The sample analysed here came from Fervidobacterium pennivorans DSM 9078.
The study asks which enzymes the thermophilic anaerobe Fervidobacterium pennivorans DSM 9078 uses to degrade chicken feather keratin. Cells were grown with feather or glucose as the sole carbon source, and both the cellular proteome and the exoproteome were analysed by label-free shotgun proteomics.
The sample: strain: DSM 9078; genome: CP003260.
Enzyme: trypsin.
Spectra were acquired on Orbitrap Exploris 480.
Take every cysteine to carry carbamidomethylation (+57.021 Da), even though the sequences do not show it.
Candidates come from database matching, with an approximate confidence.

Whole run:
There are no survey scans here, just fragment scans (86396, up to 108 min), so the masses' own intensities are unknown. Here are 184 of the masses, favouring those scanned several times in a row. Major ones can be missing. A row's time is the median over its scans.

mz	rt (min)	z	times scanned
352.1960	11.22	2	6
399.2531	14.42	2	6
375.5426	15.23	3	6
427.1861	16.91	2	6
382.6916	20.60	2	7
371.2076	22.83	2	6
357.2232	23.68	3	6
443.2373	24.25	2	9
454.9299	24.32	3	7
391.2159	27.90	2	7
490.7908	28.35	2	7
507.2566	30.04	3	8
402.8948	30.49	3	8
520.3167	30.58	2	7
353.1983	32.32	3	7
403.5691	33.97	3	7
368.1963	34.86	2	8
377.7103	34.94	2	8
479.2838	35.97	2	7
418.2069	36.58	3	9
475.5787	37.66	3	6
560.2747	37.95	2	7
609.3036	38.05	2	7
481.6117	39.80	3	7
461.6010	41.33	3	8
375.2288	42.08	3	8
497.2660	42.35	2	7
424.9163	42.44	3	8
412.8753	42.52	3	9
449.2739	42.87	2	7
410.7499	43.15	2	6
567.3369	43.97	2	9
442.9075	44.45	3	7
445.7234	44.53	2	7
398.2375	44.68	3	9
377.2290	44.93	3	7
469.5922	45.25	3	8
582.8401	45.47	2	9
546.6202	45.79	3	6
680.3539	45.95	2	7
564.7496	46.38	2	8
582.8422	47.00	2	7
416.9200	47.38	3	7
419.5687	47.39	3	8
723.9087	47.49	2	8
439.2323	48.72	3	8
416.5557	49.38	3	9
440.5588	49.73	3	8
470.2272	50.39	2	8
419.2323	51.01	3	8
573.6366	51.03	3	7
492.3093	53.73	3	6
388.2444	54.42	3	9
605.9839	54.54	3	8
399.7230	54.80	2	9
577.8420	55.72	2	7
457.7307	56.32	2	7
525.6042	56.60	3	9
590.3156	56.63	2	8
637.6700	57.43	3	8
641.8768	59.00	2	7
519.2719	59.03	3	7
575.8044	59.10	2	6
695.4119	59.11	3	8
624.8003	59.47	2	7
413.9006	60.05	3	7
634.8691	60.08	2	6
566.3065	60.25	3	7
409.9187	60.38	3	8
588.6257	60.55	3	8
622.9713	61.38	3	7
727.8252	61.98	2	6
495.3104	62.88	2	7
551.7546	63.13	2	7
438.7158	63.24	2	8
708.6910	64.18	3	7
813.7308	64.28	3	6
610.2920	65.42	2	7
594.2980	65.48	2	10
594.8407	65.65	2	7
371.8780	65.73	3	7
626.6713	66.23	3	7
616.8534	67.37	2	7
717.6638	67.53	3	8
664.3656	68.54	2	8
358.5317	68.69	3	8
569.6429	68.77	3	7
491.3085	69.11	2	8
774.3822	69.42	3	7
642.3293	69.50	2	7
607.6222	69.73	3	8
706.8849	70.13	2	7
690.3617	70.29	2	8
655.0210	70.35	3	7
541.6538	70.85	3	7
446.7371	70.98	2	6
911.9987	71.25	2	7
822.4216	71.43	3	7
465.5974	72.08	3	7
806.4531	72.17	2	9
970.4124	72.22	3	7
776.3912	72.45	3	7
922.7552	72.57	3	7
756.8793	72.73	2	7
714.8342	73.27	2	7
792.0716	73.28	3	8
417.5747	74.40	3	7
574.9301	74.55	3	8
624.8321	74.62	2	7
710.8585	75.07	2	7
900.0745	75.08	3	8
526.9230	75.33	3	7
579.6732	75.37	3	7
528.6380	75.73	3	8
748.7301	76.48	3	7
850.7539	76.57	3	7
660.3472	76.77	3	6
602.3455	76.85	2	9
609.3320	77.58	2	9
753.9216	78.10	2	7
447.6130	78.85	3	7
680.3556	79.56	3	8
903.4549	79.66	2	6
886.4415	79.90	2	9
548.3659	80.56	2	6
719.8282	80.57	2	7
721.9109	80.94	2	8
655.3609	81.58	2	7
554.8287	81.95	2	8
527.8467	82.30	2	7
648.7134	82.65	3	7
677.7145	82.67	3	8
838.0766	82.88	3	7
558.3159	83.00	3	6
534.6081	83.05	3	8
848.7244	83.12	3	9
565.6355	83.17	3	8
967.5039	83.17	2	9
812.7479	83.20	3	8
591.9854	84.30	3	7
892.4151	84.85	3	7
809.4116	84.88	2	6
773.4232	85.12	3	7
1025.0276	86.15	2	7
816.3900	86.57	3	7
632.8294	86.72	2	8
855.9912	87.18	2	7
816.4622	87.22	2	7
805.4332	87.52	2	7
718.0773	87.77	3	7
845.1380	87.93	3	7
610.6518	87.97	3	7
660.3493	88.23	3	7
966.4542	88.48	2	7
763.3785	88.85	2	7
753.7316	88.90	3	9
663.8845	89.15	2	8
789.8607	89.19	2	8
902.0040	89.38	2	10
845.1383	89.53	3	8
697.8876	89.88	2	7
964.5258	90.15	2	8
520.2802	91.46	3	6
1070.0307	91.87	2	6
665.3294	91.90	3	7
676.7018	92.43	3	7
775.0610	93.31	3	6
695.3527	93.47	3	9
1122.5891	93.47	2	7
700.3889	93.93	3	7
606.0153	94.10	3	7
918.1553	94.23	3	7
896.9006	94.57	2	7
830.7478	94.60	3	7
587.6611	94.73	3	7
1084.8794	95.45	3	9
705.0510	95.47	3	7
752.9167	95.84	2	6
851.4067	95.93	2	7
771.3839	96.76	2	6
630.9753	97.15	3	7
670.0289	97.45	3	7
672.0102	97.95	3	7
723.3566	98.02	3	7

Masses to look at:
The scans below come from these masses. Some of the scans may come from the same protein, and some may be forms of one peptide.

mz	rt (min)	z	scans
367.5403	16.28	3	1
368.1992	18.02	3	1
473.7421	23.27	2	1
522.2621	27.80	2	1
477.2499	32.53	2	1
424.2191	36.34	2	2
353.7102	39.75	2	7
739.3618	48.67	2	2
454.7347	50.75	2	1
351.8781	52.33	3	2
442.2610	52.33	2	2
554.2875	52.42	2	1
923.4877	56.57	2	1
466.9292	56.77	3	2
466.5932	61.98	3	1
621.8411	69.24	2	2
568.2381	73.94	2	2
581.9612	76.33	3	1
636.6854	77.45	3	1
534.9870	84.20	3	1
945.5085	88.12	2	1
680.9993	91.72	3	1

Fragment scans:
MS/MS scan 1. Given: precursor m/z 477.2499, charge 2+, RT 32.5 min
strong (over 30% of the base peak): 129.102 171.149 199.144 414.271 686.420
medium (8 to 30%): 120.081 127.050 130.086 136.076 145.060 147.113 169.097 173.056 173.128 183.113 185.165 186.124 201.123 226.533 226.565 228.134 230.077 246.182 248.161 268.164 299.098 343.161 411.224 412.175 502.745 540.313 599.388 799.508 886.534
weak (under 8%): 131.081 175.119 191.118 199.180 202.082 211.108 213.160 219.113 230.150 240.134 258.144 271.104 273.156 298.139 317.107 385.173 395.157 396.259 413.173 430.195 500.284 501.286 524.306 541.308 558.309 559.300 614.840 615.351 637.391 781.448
Likeliest peptide: GDGSLIYTK (99%)
Source protein: Uncharacterized membrane protein, possible Na+ channel or pump (Ferpe_0522, H9UAW7)
Peak identities: 129.102 is y1-H2O, 130.086 is y1-NH3, 136.076 is Imm-Y, 145.060 is a2, 147.113 is y1, 173.056 is b2, 202.082 is a3, 230.077 is b3, 230.150 is y2-H2O, 240.134 is GSL-H2O internal, 248.161 is y2, 258.144 is GSL internal, 299.098 is b4-H2O, 317.107 is b4, 411.224 is y3, 430.195 is b5, 524.306 is y4, 637.391 is y5, 781.448 is y7
Apparently also in the isolation window: VVLNDSISGKPAVK, 3+, precursor 476.28. Ions: 199.144 is b2, 246.182 is y2, 414.271 is y4, 599.388 is y6, 686.420 is y7, 799.508 is y8, 886.534 is y9

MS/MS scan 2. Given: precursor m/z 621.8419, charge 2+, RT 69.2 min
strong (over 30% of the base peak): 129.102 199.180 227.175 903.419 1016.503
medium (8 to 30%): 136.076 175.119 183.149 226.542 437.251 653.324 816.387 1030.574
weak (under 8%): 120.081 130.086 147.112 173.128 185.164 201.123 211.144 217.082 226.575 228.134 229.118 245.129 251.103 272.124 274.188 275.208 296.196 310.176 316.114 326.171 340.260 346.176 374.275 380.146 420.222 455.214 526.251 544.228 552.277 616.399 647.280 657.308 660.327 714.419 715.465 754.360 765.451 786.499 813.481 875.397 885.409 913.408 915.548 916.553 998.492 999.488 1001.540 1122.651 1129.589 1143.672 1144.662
Likeliest peptide: IILSYTDYVR (99%)
Source protein: UDP-N-acetylglucosamine 2-epimerase (Ferpe_0106, H9U9S5)
Peak identities: 136.076 is Imm-Y, 173.128 is LS-CO internal, 175.119 is y1, 199.180 is a2, 201.123 is LS internal, 217.082 is TD internal, 227.175 is b2, 251.103 is SY internal, 274.188 is y2, 340.260 is b3, 380.146 is YTD internal, 420.222 is y3-NH3, 437.251 is y3, 552.277 is y4, 653.324 is y5, 816.387 is y6, 885.409 is y7-H2O, 903.419 is y7, 998.492 is y8-H2O, 999.488 is y8-H2O M+1, 1016.503 is y8, 1129.589 is y9

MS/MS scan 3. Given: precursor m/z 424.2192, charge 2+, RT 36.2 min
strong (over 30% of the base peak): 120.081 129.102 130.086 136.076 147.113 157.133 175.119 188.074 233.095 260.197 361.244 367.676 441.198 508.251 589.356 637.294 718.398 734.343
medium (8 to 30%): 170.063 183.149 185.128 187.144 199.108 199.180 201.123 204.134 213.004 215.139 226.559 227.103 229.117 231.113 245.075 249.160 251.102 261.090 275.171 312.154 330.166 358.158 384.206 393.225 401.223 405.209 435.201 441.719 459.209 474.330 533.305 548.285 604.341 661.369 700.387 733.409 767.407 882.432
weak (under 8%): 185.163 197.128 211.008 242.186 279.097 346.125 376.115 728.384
Likeliest peptide: LPEDFAR (85%)
Source protein: Pseudouridine synthase (Ferpe_1380, H9UD62)
Peak identities: 120.081 is Imm-F, 175.119 is y1, 183.149 is a2, 367.676 is y6^2, 393.225 is y3, 508.251 is y4, 637.294 is y5, 734.343 is y6
Apparently also in the isolation window: AIILCAGK, 2+, precursor 423.25. Ions: 147.113 is y1, 185.128 is b2, 204.134 is y2, 275.171 is y3, 435.201 is y4, 548.285 is y5, 661.369 is y6

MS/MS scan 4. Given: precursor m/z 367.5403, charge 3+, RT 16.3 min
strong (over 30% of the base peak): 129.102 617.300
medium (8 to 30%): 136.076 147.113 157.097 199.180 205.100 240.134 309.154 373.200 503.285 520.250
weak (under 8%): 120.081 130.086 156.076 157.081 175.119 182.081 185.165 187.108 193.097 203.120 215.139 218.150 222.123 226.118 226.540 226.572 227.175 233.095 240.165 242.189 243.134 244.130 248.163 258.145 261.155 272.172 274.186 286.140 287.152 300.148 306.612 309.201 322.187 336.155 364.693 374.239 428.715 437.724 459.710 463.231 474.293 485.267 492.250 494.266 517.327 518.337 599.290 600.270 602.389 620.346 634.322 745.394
Likeliest peptide: LLEKPGSSNR (99%)
Source protein: Ribosomal RNA small subunit methyltransferase A (rsmA, H9UAU2)
Peak identities: 175.119 is y1, 199.180 is a2, 227.175 is b2, 300.148 is y6-H2O^2, 309.154 is y6^2, 364.693 is y7-NH3^2, 373.200 is y7^2, 428.715 is y8-H2O^2, 437.724 is y8^2, 463.231 is y4, 485.267 is y9-H2O^2, 494.266 is y9^2, 520.250 is y5, 599.290 is y6-H2O, 600.270 is y6-NH3, 617.300 is y6, 745.394 is y7

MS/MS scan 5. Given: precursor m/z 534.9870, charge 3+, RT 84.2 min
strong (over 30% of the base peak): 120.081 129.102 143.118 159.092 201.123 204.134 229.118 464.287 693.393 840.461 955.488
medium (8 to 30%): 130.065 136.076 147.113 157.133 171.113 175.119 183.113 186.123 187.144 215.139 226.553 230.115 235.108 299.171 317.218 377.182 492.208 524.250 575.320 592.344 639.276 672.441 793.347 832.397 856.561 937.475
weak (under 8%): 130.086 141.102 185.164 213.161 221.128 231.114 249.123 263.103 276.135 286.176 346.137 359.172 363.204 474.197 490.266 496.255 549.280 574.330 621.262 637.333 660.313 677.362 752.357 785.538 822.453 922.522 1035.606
Likeliest peptide: GIGIQVILEKYELK (90%)
Source protein: Flagellar assembly factor FliW (fliW, H9U9M7)
Peak identities: 129.102 is y1-H2O, 130.086 is y1-NH3, 136.076 is Imm-Y, 143.118 is a2, 147.113 is y1, 171.113 is b2, 922.522 is y7, 1035.606 is y8
Apparently also in the isolation window: IDFTQFIGK, 2+, precursor 534.79. Ions: 204.134 is y2, 229.118 is b2, 317.218 is y3, 464.287 is y4, 592.344 is y5, 693.393 is y6, 752.357 is b6, 840.461 is y7, 955.488 is y8

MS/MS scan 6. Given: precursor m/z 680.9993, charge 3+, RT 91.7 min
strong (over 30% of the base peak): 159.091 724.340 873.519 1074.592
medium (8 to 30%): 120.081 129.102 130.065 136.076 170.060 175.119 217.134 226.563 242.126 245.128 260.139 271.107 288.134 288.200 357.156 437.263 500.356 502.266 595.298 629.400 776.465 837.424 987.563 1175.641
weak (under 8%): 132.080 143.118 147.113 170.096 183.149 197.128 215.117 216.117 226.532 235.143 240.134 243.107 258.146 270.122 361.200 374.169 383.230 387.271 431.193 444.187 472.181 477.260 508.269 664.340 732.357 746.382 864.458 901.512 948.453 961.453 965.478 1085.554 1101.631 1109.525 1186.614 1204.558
Likeliest peptide: KEPFPFADGSQLESFWR (99%)
Source protein: Ribosomal RNA small subunit methyltransferase A (rsmA, H9UAU2)
Peak identities: 120.081 is Imm-F, 159.091 is Imm-W, 175.119 is y1, 240.134 is b2-H2O, 258.146 is b2, 361.200 is y2, 374.169 is EPF internal, 431.193 is PFAD internal, 502.266 is b4, 508.269 is y3, 595.298 is y4, 724.340 is y5, 746.382 is b6, 837.424 is y6, 948.453 is y7-NH3, 965.478 is y7, 1109.525 is y9, 1204.558 is b11
Apparently also in the isolation window: WTSNPFELVIR, 2+, precursor 681.36. Ions: 288.134 is b2, 288.200 is y2, 387.271 is y3, 500.356 is y4, 629.400 is y5, 776.465 is y6, 873.519 is y7, 987.563 is y8, 1074.592 is y9, 1175.641 is y10

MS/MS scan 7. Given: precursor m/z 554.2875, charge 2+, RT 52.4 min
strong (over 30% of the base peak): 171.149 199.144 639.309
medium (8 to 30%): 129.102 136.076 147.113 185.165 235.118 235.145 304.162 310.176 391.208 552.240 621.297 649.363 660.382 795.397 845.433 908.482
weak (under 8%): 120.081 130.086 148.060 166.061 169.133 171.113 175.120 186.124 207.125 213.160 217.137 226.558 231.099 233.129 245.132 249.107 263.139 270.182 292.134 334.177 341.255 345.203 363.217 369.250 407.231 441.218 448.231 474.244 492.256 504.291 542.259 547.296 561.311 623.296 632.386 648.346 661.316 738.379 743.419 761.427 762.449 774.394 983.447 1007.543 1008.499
Likeliest peptide: VYAIEIDER (80%)
Source protein: Ribosomal RNA small subunit methyltransferase A (rsmA, H9UAU2), if the peptide is right
Peak identities: 136.076 is Imm-Y, 175.120 is y1, 235.145 is a2, 245.132 is b2-H2O, 263.139 is b2, 304.162 is y2, 334.177 is b3, 661.316 is y5, 774.394 is y6, 845.433 is y7, 1008.499 is y8

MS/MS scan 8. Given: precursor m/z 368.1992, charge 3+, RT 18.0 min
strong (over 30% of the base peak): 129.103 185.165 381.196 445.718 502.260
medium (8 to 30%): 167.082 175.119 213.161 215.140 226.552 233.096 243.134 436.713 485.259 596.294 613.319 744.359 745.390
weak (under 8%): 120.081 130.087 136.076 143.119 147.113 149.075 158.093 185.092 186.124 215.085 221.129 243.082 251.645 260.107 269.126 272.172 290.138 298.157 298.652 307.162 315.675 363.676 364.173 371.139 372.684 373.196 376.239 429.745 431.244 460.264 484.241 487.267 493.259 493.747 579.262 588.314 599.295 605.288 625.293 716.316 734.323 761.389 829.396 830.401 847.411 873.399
Likeliest peptide: VLEMQGNRR (95%)
Source protein: UDP-N-acetylglucosamine 2-epimerase (Ferpe_0106, H9U9S5)
Peak identities: 158.093 is y1-NH3, 175.119 is y1, 185.165 is a2, 213.161 is b2, 243.134 is y4-NH3^2, 251.645 is y4^2, 260.107 is MQ internal, 307.162 is y5-NH3^2, 315.675 is y5^2, 372.684 is y6-NH3^2, 381.196 is y6^2, 436.713 is y7-H2O^2, 445.718 is y7^2, 485.259 is y4-NH3, 493.259 is y8-H2O^2, 493.747 is y8-NH3^2, 502.260 is y8^2, 613.319 is y5-NH3, 744.359 is y6-NH3, 761.389 is y6, 873.399 is y7-NH3

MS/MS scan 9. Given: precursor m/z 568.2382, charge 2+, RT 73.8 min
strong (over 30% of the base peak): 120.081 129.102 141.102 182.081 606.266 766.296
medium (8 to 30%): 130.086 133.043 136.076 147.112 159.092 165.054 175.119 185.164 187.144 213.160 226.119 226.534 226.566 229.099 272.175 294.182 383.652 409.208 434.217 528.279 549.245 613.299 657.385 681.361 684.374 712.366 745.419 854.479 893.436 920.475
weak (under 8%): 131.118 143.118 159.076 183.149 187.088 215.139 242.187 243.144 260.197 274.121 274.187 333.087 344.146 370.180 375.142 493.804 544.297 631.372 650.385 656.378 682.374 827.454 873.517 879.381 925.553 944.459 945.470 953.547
Likeliest peptide: unassigned

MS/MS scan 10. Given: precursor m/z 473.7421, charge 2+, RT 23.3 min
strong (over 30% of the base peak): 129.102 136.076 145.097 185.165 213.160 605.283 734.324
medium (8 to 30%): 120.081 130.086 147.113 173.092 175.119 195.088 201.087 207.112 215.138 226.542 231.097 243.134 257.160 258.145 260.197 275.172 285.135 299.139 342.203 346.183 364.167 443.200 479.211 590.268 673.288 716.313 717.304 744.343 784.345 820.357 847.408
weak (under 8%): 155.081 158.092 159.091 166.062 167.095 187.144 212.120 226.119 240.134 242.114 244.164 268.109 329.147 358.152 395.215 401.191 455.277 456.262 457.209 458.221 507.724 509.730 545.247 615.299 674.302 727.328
Relative to scan 8, the neutral mass is about 156.11 Da lighter. The peaks in common include that scan's b2 and y1. Moved by the same mass: that scan's y6 to 605.283 (y5 here).
Likeliest peptide: VLEMQGNR (99%)
Source protein: UDP-N-acetylglucosamine 2-epimerase (Ferpe_0106, H9U9S5)
Peak identities: 158.092 is y1-NH3, 175.119 is y1, 185.165 is a2, 213.160 is b2, 342.203 is b3, 346.183 is y3, 605.283 is y5, 716.313 is y6-H2O, 717.304 is y6-NH3, 734.324 is y6, 847.408 is y7

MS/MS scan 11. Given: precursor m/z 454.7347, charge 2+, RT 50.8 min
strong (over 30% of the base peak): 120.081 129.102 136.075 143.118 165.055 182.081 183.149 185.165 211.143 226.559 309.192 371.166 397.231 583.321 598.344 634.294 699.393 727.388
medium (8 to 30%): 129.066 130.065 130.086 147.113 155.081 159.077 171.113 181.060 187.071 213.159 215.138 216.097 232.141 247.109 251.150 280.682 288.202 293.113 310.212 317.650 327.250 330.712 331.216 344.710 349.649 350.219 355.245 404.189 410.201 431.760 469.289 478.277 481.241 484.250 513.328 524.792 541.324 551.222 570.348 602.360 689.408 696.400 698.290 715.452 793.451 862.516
Likeliest peptide: RVVWGEY (45%)
Source protein: UDP-N-acetylglucosamine 2-epimerase (Ferpe_0106, H9U9S5), if the peptide is right
Peak identities: 136.075 is Imm-Y, 182.081 is y1, 293.113 is y2-H2O, 327.250 is a3, 355.245 is b3, 513.328 is a4, 541.324 is b4, 570.348 is a5, 598.344 is b5, 699.393 is a6, 727.388 is b6

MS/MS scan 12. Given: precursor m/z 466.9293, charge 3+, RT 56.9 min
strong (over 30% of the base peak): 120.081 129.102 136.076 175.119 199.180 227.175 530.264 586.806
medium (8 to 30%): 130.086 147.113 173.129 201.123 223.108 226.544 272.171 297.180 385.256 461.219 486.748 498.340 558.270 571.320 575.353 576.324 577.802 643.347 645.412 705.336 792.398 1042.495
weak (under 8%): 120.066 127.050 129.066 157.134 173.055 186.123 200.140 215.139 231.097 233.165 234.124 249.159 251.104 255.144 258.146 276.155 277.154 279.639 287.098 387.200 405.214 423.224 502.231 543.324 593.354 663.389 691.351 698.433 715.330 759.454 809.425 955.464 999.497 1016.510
Relative to scan 2, the neutral mass is about 156.10 Da heavier. The peaks in common include scan 2's b2 and y1. Moved by the same mass: that scan's y3 to 593.354 (y4 here), y5 to 809.425 (y6 here).
Likeliest peptide: IILSYTDYVRR (99%)
Source protein: UDP-N-acetylglucosamine 2-epimerase (Ferpe_0106, H9U9S5)
Peak identities: 136.076 is Imm-Y, 173.129 is LS-CO internal, 175.119 is y1, 199.180 is a2, 201.123 is LS internal, 223.108 is SY-CO internal, 227.175 is b2, 251.104 is SY internal, 297.180 is y4^2, 405.214 is y6^2, 486.748 is y7^2, 530.264 is y8^2, 576.324 is y4-NH3, 577.802 is y9-H2O^2, 586.806 is y9^2, 593.354 is y4, 643.347 is y10^2, 691.351 is y5-NH3, 792.398 is y6-NH3, 809.425 is y6, 955.464 is y7-NH3, 1042.495 is y8-NH3

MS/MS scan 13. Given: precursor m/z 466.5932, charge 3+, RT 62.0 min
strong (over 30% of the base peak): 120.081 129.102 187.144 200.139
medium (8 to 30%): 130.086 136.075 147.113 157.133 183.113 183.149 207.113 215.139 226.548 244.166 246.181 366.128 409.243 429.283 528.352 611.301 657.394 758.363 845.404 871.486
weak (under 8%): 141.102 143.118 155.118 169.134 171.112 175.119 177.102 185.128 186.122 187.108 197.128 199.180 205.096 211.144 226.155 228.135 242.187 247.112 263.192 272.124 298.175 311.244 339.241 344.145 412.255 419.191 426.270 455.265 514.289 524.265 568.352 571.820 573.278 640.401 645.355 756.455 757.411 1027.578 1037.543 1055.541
Likeliest peptide: TLKPLSFSDYVK (99%)
Source protein: UDP-N-acetylglucosamine 2-epimerase (Ferpe_0106, H9U9S5)
Peak identities: 120.081 is Imm-F, 129.102 is y1-H2O, 130.086 is y1-NH3, 136.075 is Imm-Y, 147.113 is y1, 183.149 is PL-CO internal, 187.144 is a2, 197.128 is b2-H2O, 211.144 is PL internal, 215.139 is b2, 226.155 is KP internal, 242.187 is LK internal, 246.181 is y2, 298.175 is PLS internal, 339.241 is LKP internal, 366.128 is SDY internal, 409.243 is y3, 426.270 is KPLS internal, 524.265 is y4, 611.301 is y5, 640.401 is b6, 758.363 is y6, 845.404 is y7, 1037.543 is y9-H2O, 1055.541 is y9

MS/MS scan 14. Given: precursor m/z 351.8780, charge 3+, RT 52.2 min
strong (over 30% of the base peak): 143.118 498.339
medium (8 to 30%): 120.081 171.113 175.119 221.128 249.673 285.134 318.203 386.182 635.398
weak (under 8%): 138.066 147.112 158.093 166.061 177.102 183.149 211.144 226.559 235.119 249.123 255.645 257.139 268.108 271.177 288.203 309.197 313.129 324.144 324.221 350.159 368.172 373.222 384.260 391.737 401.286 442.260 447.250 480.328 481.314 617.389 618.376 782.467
Likeliest peptide: GITFHPLIR (99%)
Source protein: UDP-N-acetylglucosamine 2-epimerase (Ferpe_0106, H9U9S5)
Peak identities: 120.081 is Imm-F, 143.118 is a2, 158.093 is y1-NH3, 171.113 is b2, 175.119 is y1, 183.149 is PL-CO internal, 211.144 is PL internal, 221.128 is TF-CO internal, 235.119 is HP internal, 249.123 is TF internal, 249.673 is y4^2, 257.139 is FH-CO internal, 271.177 is y2-NH3, 285.134 is FH internal, 288.203 is y2, 318.203 is y5^2, 368.172 is TFH-H2O internal, 384.260 is y3-NH3, 386.182 is TFH internal, 391.737 is y6^2, 401.286 is y3, 442.260 is y7^2, 480.328 is y4-H2O, 481.314 is y4-NH3, 498.339 is y4, 618.376 is y5-NH3, 635.398 is y5, 782.467 is y6

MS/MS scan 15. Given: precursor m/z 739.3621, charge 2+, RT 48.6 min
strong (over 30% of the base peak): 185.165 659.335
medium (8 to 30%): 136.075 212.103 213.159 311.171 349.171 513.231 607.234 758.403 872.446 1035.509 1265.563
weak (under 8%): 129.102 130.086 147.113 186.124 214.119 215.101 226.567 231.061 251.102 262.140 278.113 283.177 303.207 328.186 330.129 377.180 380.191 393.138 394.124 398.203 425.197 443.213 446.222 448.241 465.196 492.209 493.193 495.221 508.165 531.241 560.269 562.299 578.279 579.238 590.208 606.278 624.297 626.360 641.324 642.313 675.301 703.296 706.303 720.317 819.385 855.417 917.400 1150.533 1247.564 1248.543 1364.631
Likeliest peptide: IVDDYNVPNVSDK (99%)
Source protein: UDP-N-acetylglucosamine 2-epimerase (Ferpe_0106, H9U9S5)
Peak identities: 129.102 is y1-H2O, 130.086 is y1-NH3, 136.075 is Imm-Y, 147.113 is y1, 185.165 is a2, 186.124 is NV-CO internal, 212.103 is PN internal, 213.159 is b2, 214.119 is NV internal, 215.101 is VD internal, 231.061 is DD internal, 262.140 is y2, 278.113 is YN internal, 311.171 is NVP internal, 328.186 is b3, 330.129 is VDD internal, 349.171 is y3, 377.180 is YNV internal, 393.138 is DYN internal, 394.124 is DDY internal, 398.203 is PNVS internal, 443.213 is b4, 448.241 is y4, 492.209 is DYNV internal, 493.193 is VDDY internal, 508.165 is DDYN internal, 513.231 is PNVSD internal, 578.279 is a5, 606.278 is b5, 641.324 is y6-H2O, 642.313 is y6-NH3, 659.335 is y6, 703.296 is b6-NH3, 720.317 is b6, 758.403 is y7, 819.385 is b7, 855.417 is y8-NH3, 872.446 is y8, 1035.509 is y9, 1150.533 is y10, 1248.543 is y11-NH3, 1265.563 is y11, 1364.631 is y12

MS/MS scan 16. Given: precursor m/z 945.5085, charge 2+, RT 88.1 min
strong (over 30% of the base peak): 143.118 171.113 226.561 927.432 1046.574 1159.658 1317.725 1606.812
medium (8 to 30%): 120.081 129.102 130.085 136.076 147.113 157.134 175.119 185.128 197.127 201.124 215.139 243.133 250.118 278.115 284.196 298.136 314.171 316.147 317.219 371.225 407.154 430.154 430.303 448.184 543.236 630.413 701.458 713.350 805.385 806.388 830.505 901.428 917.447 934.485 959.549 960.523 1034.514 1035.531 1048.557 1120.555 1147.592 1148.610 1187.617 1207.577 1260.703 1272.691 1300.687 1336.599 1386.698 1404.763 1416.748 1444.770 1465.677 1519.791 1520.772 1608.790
Likeliest peptide: AVLSDSGTISEEASILGLK (99%)
Source protein: UDP-N-acetylglucosamine 2-epimerase (Ferpe_0106, H9U9S5)
Peak identities: 129.102 is y1-H2O, 130.085 is y1-NH3, 143.118 is a2, 147.113 is y1, 171.113 is b2, 197.127 is TI-H2O internal, 201.124 is LS internal, 215.139 is TI internal, 284.196 is b3, 317.219 is y3, 371.225 is b4, 430.303 is y4, 630.413 is y6, 701.458 is y7, 713.350 is b8-H2O, 830.505 is y8, 959.549 is y9, 1046.574 is y10, 1159.658 is y11, 1260.703 is y12, 1300.687 is y13-NH3, 1317.725 is y13, 1404.763 is y14, 1519.791 is y15, 1606.812 is y16

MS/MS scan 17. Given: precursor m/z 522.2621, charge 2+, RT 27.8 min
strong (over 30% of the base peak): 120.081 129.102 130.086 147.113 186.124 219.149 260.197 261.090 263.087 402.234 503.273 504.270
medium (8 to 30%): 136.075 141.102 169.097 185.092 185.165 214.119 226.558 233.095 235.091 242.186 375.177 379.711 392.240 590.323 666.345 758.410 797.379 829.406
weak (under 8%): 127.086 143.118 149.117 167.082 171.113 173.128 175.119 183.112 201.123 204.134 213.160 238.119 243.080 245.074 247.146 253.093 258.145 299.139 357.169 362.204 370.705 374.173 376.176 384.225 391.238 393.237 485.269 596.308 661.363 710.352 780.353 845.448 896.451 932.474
Likeliest peptide: FVSNSFSQK (99%)
Source protein: Ribosomal RNA small subunit methyltransferase A (rsmA, H9UAU2)
Peak identities: 120.081 is Imm-F, 129.102 is y1-H2O, 130.086 is y1-NH3, 147.113 is y1, 219.149 is a2, 247.146 is b2, 258.145 is y2-NH3, 362.204 is y3, 596.308 is y5, 710.352 is y6, 780.353 is y7-NH3, 797.379 is y7, 896.451 is y8

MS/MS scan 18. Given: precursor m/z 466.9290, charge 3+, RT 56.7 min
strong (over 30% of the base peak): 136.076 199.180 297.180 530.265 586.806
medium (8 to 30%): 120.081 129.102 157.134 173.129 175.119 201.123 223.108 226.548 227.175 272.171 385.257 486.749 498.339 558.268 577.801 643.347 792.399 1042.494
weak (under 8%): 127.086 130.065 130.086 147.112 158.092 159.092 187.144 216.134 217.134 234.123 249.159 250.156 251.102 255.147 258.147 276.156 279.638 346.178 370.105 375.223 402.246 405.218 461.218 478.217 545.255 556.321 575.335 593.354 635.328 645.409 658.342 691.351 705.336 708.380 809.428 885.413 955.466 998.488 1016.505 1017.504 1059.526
Same precursor as scan 12 and at about the same time. Recurring here: that scan's y4, y4^2, y6, y6^2, y7^2, y8^2, y9^2 and y10^2.
Likeliest peptide: IILSYTDYVRR (99%)
Source protein: UDP-N-acetylglucosamine 2-epimerase (Ferpe_0106, H9U9S5)
Peak identities: 136.076 is Imm-Y, 158.092 is y1-NH3, 173.129 is LS-CO internal, 175.119 is y1, 199.180 is a2, 201.123 is LS internal, 223.108 is SY-CO internal, 227.175 is b2, 251.102 is SY internal, 297.180 is y4^2, 346.178 is y5-NH3^2, 405.218 is y6^2, 486.749 is y7^2, 530.265 is y8^2, 577.801 is y9-H2O^2, 586.806 is y9^2, 593.354 is y4, 643.347 is y10^2, 691.351 is y5-NH3, 708.380 is y5, 792.399 is y6-NH3, 809.428 is y6, 955.466 is y7-NH3, 1042.494 is y8-NH3, 1059.526 is y8

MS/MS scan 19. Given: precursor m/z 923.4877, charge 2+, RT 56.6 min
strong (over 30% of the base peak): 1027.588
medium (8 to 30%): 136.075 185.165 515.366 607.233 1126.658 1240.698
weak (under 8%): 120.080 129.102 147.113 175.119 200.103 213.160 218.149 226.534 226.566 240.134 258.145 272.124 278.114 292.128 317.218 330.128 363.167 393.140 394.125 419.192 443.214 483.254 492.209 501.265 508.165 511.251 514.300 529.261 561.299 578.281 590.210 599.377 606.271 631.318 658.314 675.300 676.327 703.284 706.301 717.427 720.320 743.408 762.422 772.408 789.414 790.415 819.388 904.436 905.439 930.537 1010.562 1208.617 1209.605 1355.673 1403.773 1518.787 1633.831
Against scan 15, this peptide measures about 368.25 Da heavier. Shared peaks include scan 15's b2, b4, b5, b6 and b7. Moved by the same mass: scan 15's y1 to 515.366 (y4 here), y3 to 717.427 (y6 here), y6 to 1027.588 (y9 here), y7 to 1126.658 (y10 here), y8 to 1240.698 (y11 here).
Likeliest peptide: IVDDYNVPNVSDKIVR (99%)
Source protein: UDP-N-acetylglucosamine 2-epimerase (Ferpe_0106, H9U9S5)
Peak identities: 136.075 is Imm-Y, 175.119 is y1, 185.165 is a2, 213.160 is b2, 278.114 is YN internal, 330.128 is VDD internal, 393.140 is DYN internal, 394.125 is DDY internal, 443.214 is b4, 492.209 is DYNV internal, 508.165 is DDYN internal, 514.300 is y9^2, 515.366 is y4, 578.281 is a5, 606.271 is b5, 717.427 is y6, 720.320 is b6, 819.388 is b7, 930.537 is y8, 1010.562 is y9-NH3, 1027.588 is y9, 1126.658 is y10, 1240.698 is y11, 1403.773 is y12, 1518.787 is y13, 1633.831 is y14

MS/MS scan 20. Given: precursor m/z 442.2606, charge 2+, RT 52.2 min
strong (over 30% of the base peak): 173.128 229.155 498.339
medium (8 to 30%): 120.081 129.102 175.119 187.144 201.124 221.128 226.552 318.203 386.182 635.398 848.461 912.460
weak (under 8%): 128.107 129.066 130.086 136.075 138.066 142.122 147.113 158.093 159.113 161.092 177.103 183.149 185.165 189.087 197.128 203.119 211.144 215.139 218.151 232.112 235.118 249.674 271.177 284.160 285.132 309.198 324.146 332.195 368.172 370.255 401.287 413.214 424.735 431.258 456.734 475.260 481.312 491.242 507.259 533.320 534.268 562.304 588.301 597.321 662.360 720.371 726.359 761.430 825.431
Compared with scan 14, the neutral mass is about 170.11 Da lighter. Recurring here: that scan's y1, y3, y4, y4^2, y5 and y5^2.
Likeliest peptide: TFHPLIR (90%)
Source protein: UDP-N-acetylglucosamine 2-epimerase (Ferpe_0106, H9U9S5)
Peak identities: 120.081 is Imm-F, 158.093 is y1-NH3, 175.119 is y1, 221.128 is a2, 249.674 is y4^2, 271.177 is y2-NH3, 318.203 is y5^2, 368.172 is b3-H2O, 386.182 is b3, 401.287 is y3, 481.312 is y4-NH3, 498.339 is y4, 635.398 is y5

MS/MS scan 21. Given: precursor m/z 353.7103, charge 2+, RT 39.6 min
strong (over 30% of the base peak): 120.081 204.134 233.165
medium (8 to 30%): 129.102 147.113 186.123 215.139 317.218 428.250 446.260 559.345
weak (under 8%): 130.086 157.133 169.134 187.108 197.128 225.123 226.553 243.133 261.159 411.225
Likeliest peptide: none found

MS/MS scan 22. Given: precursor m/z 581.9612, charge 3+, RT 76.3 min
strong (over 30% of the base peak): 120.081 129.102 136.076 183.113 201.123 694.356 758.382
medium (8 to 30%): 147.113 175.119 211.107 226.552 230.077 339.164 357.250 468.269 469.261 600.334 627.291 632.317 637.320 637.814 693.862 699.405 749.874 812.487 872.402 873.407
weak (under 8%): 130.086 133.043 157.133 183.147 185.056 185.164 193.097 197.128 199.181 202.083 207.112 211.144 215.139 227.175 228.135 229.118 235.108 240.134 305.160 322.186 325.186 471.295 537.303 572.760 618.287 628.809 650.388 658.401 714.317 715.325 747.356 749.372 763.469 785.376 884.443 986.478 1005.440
Likeliest peptide: unidentified

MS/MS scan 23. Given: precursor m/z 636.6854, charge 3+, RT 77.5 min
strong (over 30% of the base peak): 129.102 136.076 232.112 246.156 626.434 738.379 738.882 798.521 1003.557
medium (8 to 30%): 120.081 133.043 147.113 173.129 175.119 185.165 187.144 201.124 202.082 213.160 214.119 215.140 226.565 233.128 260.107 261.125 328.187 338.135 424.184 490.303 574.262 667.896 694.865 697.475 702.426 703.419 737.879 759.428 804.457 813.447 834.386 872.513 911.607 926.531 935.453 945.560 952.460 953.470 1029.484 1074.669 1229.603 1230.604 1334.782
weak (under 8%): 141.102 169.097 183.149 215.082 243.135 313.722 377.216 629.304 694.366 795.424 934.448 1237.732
Likeliest peptide: CVSNIPYYITAPILKR (99%)
Source protein: Ribosomal RNA small subunit methyltransferase A (rsmA, H9UAU2)
Peak identities: 133.043 is a1, 136.076 is Imm-Y, 175.119 is y1, 232.112 is a2, 260.107 is b2, 313.722 is y5^2, 424.184 is PYY internal, 574.262 is b5, 626.434 is y5, 667.896 is y11^2, 697.475 is y6, 798.521 is y7, 834.386 is b7, 911.607 is y8, 1074.669 is y9, 1237.732 is y10, 1334.782 is y11

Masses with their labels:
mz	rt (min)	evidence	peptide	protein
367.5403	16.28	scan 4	LLEKPGSSNR	rsmA
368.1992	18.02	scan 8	VLEMQGNRR	UDP-N-acetylglucosamine 2-epimerase (H9U9S5)
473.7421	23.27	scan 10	VLEMQGNR	UDP-N-acetylglucosamine 2-epimerase (H9U9S5)
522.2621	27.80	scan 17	FVSNSFSQK	rsmA
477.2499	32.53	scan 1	GDGSLIYTK	Uncharacterized membrane protein, possible Na+ channel or pump (H9UAW7)
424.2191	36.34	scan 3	LPEDFAR	Pseudouridine synthase (H9UD62)
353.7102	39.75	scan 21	unknown	-
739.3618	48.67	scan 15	IVDDYNVPNVSDK	UDP-N-acetylglucosamine 2-epimerase (H9U9S5)
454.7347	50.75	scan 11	RVVWGEY (only a guess)	UDP-N-acetylglucosamine 2-epimerase (H9U9S5), if the peptide is right
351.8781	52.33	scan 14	GITFHPLIR	UDP-N-acetylglucosamine 2-epimerase (H9U9S5)
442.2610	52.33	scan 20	TFHPLIR	UDP-N-acetylglucosamine 2-epimerase (H9U9S5)
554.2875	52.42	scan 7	VYAIEIDER (uncertain)	rsmA, if the peptide is right
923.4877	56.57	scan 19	IVDDYNVPNVSDKIVR	UDP-N-acetylglucosamine 2-epimerase (H9U9S5)
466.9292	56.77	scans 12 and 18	IILSYTDYVRR	UDP-N-acetylglucosamine 2-epimerase (H9U9S5)
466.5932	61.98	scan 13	TLKPLSFSDYVK	UDP-N-acetylglucosamine 2-epimerase (H9U9S5)
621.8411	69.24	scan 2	IILSYTDYVR	UDP-N-acetylglucosamine 2-epimerase (H9U9S5)
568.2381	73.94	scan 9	unknown	-
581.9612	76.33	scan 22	unknown	-
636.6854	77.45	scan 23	CVSNIPYYITAPILKR	rsmA
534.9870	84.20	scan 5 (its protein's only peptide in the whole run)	GIGIQVILEKYELK	fliW (rests on one peptide)
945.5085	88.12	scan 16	AVLSDSGTISEEASILGLK	UDP-N-acetylglucosamine 2-epimerase (H9U9S5)
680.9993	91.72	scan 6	KEPFPFADGSQLESFWR	rsmA

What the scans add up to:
- Scans 2, 8, 10, 12, 13, 14, 15, 16, 18, 19 and 20: 10 peptides of UDP-N-acetylglucosamine 2-epimerase (Ferpe_0106, H9U9S5). These scans cover residues 252-272, 279-297, 332-340 and 343-369 of its 375 residues. Scan 11 may belong here too.
- Scans 4, 6, 17 and 23: 4 peptides of Ribosomal RNA small subunit methyltransferase A (rsmA, H9UAU2). These scans cover residues 111-126, 147-156 and 196-221 of its 276 residues. Scan 7 may belong here too.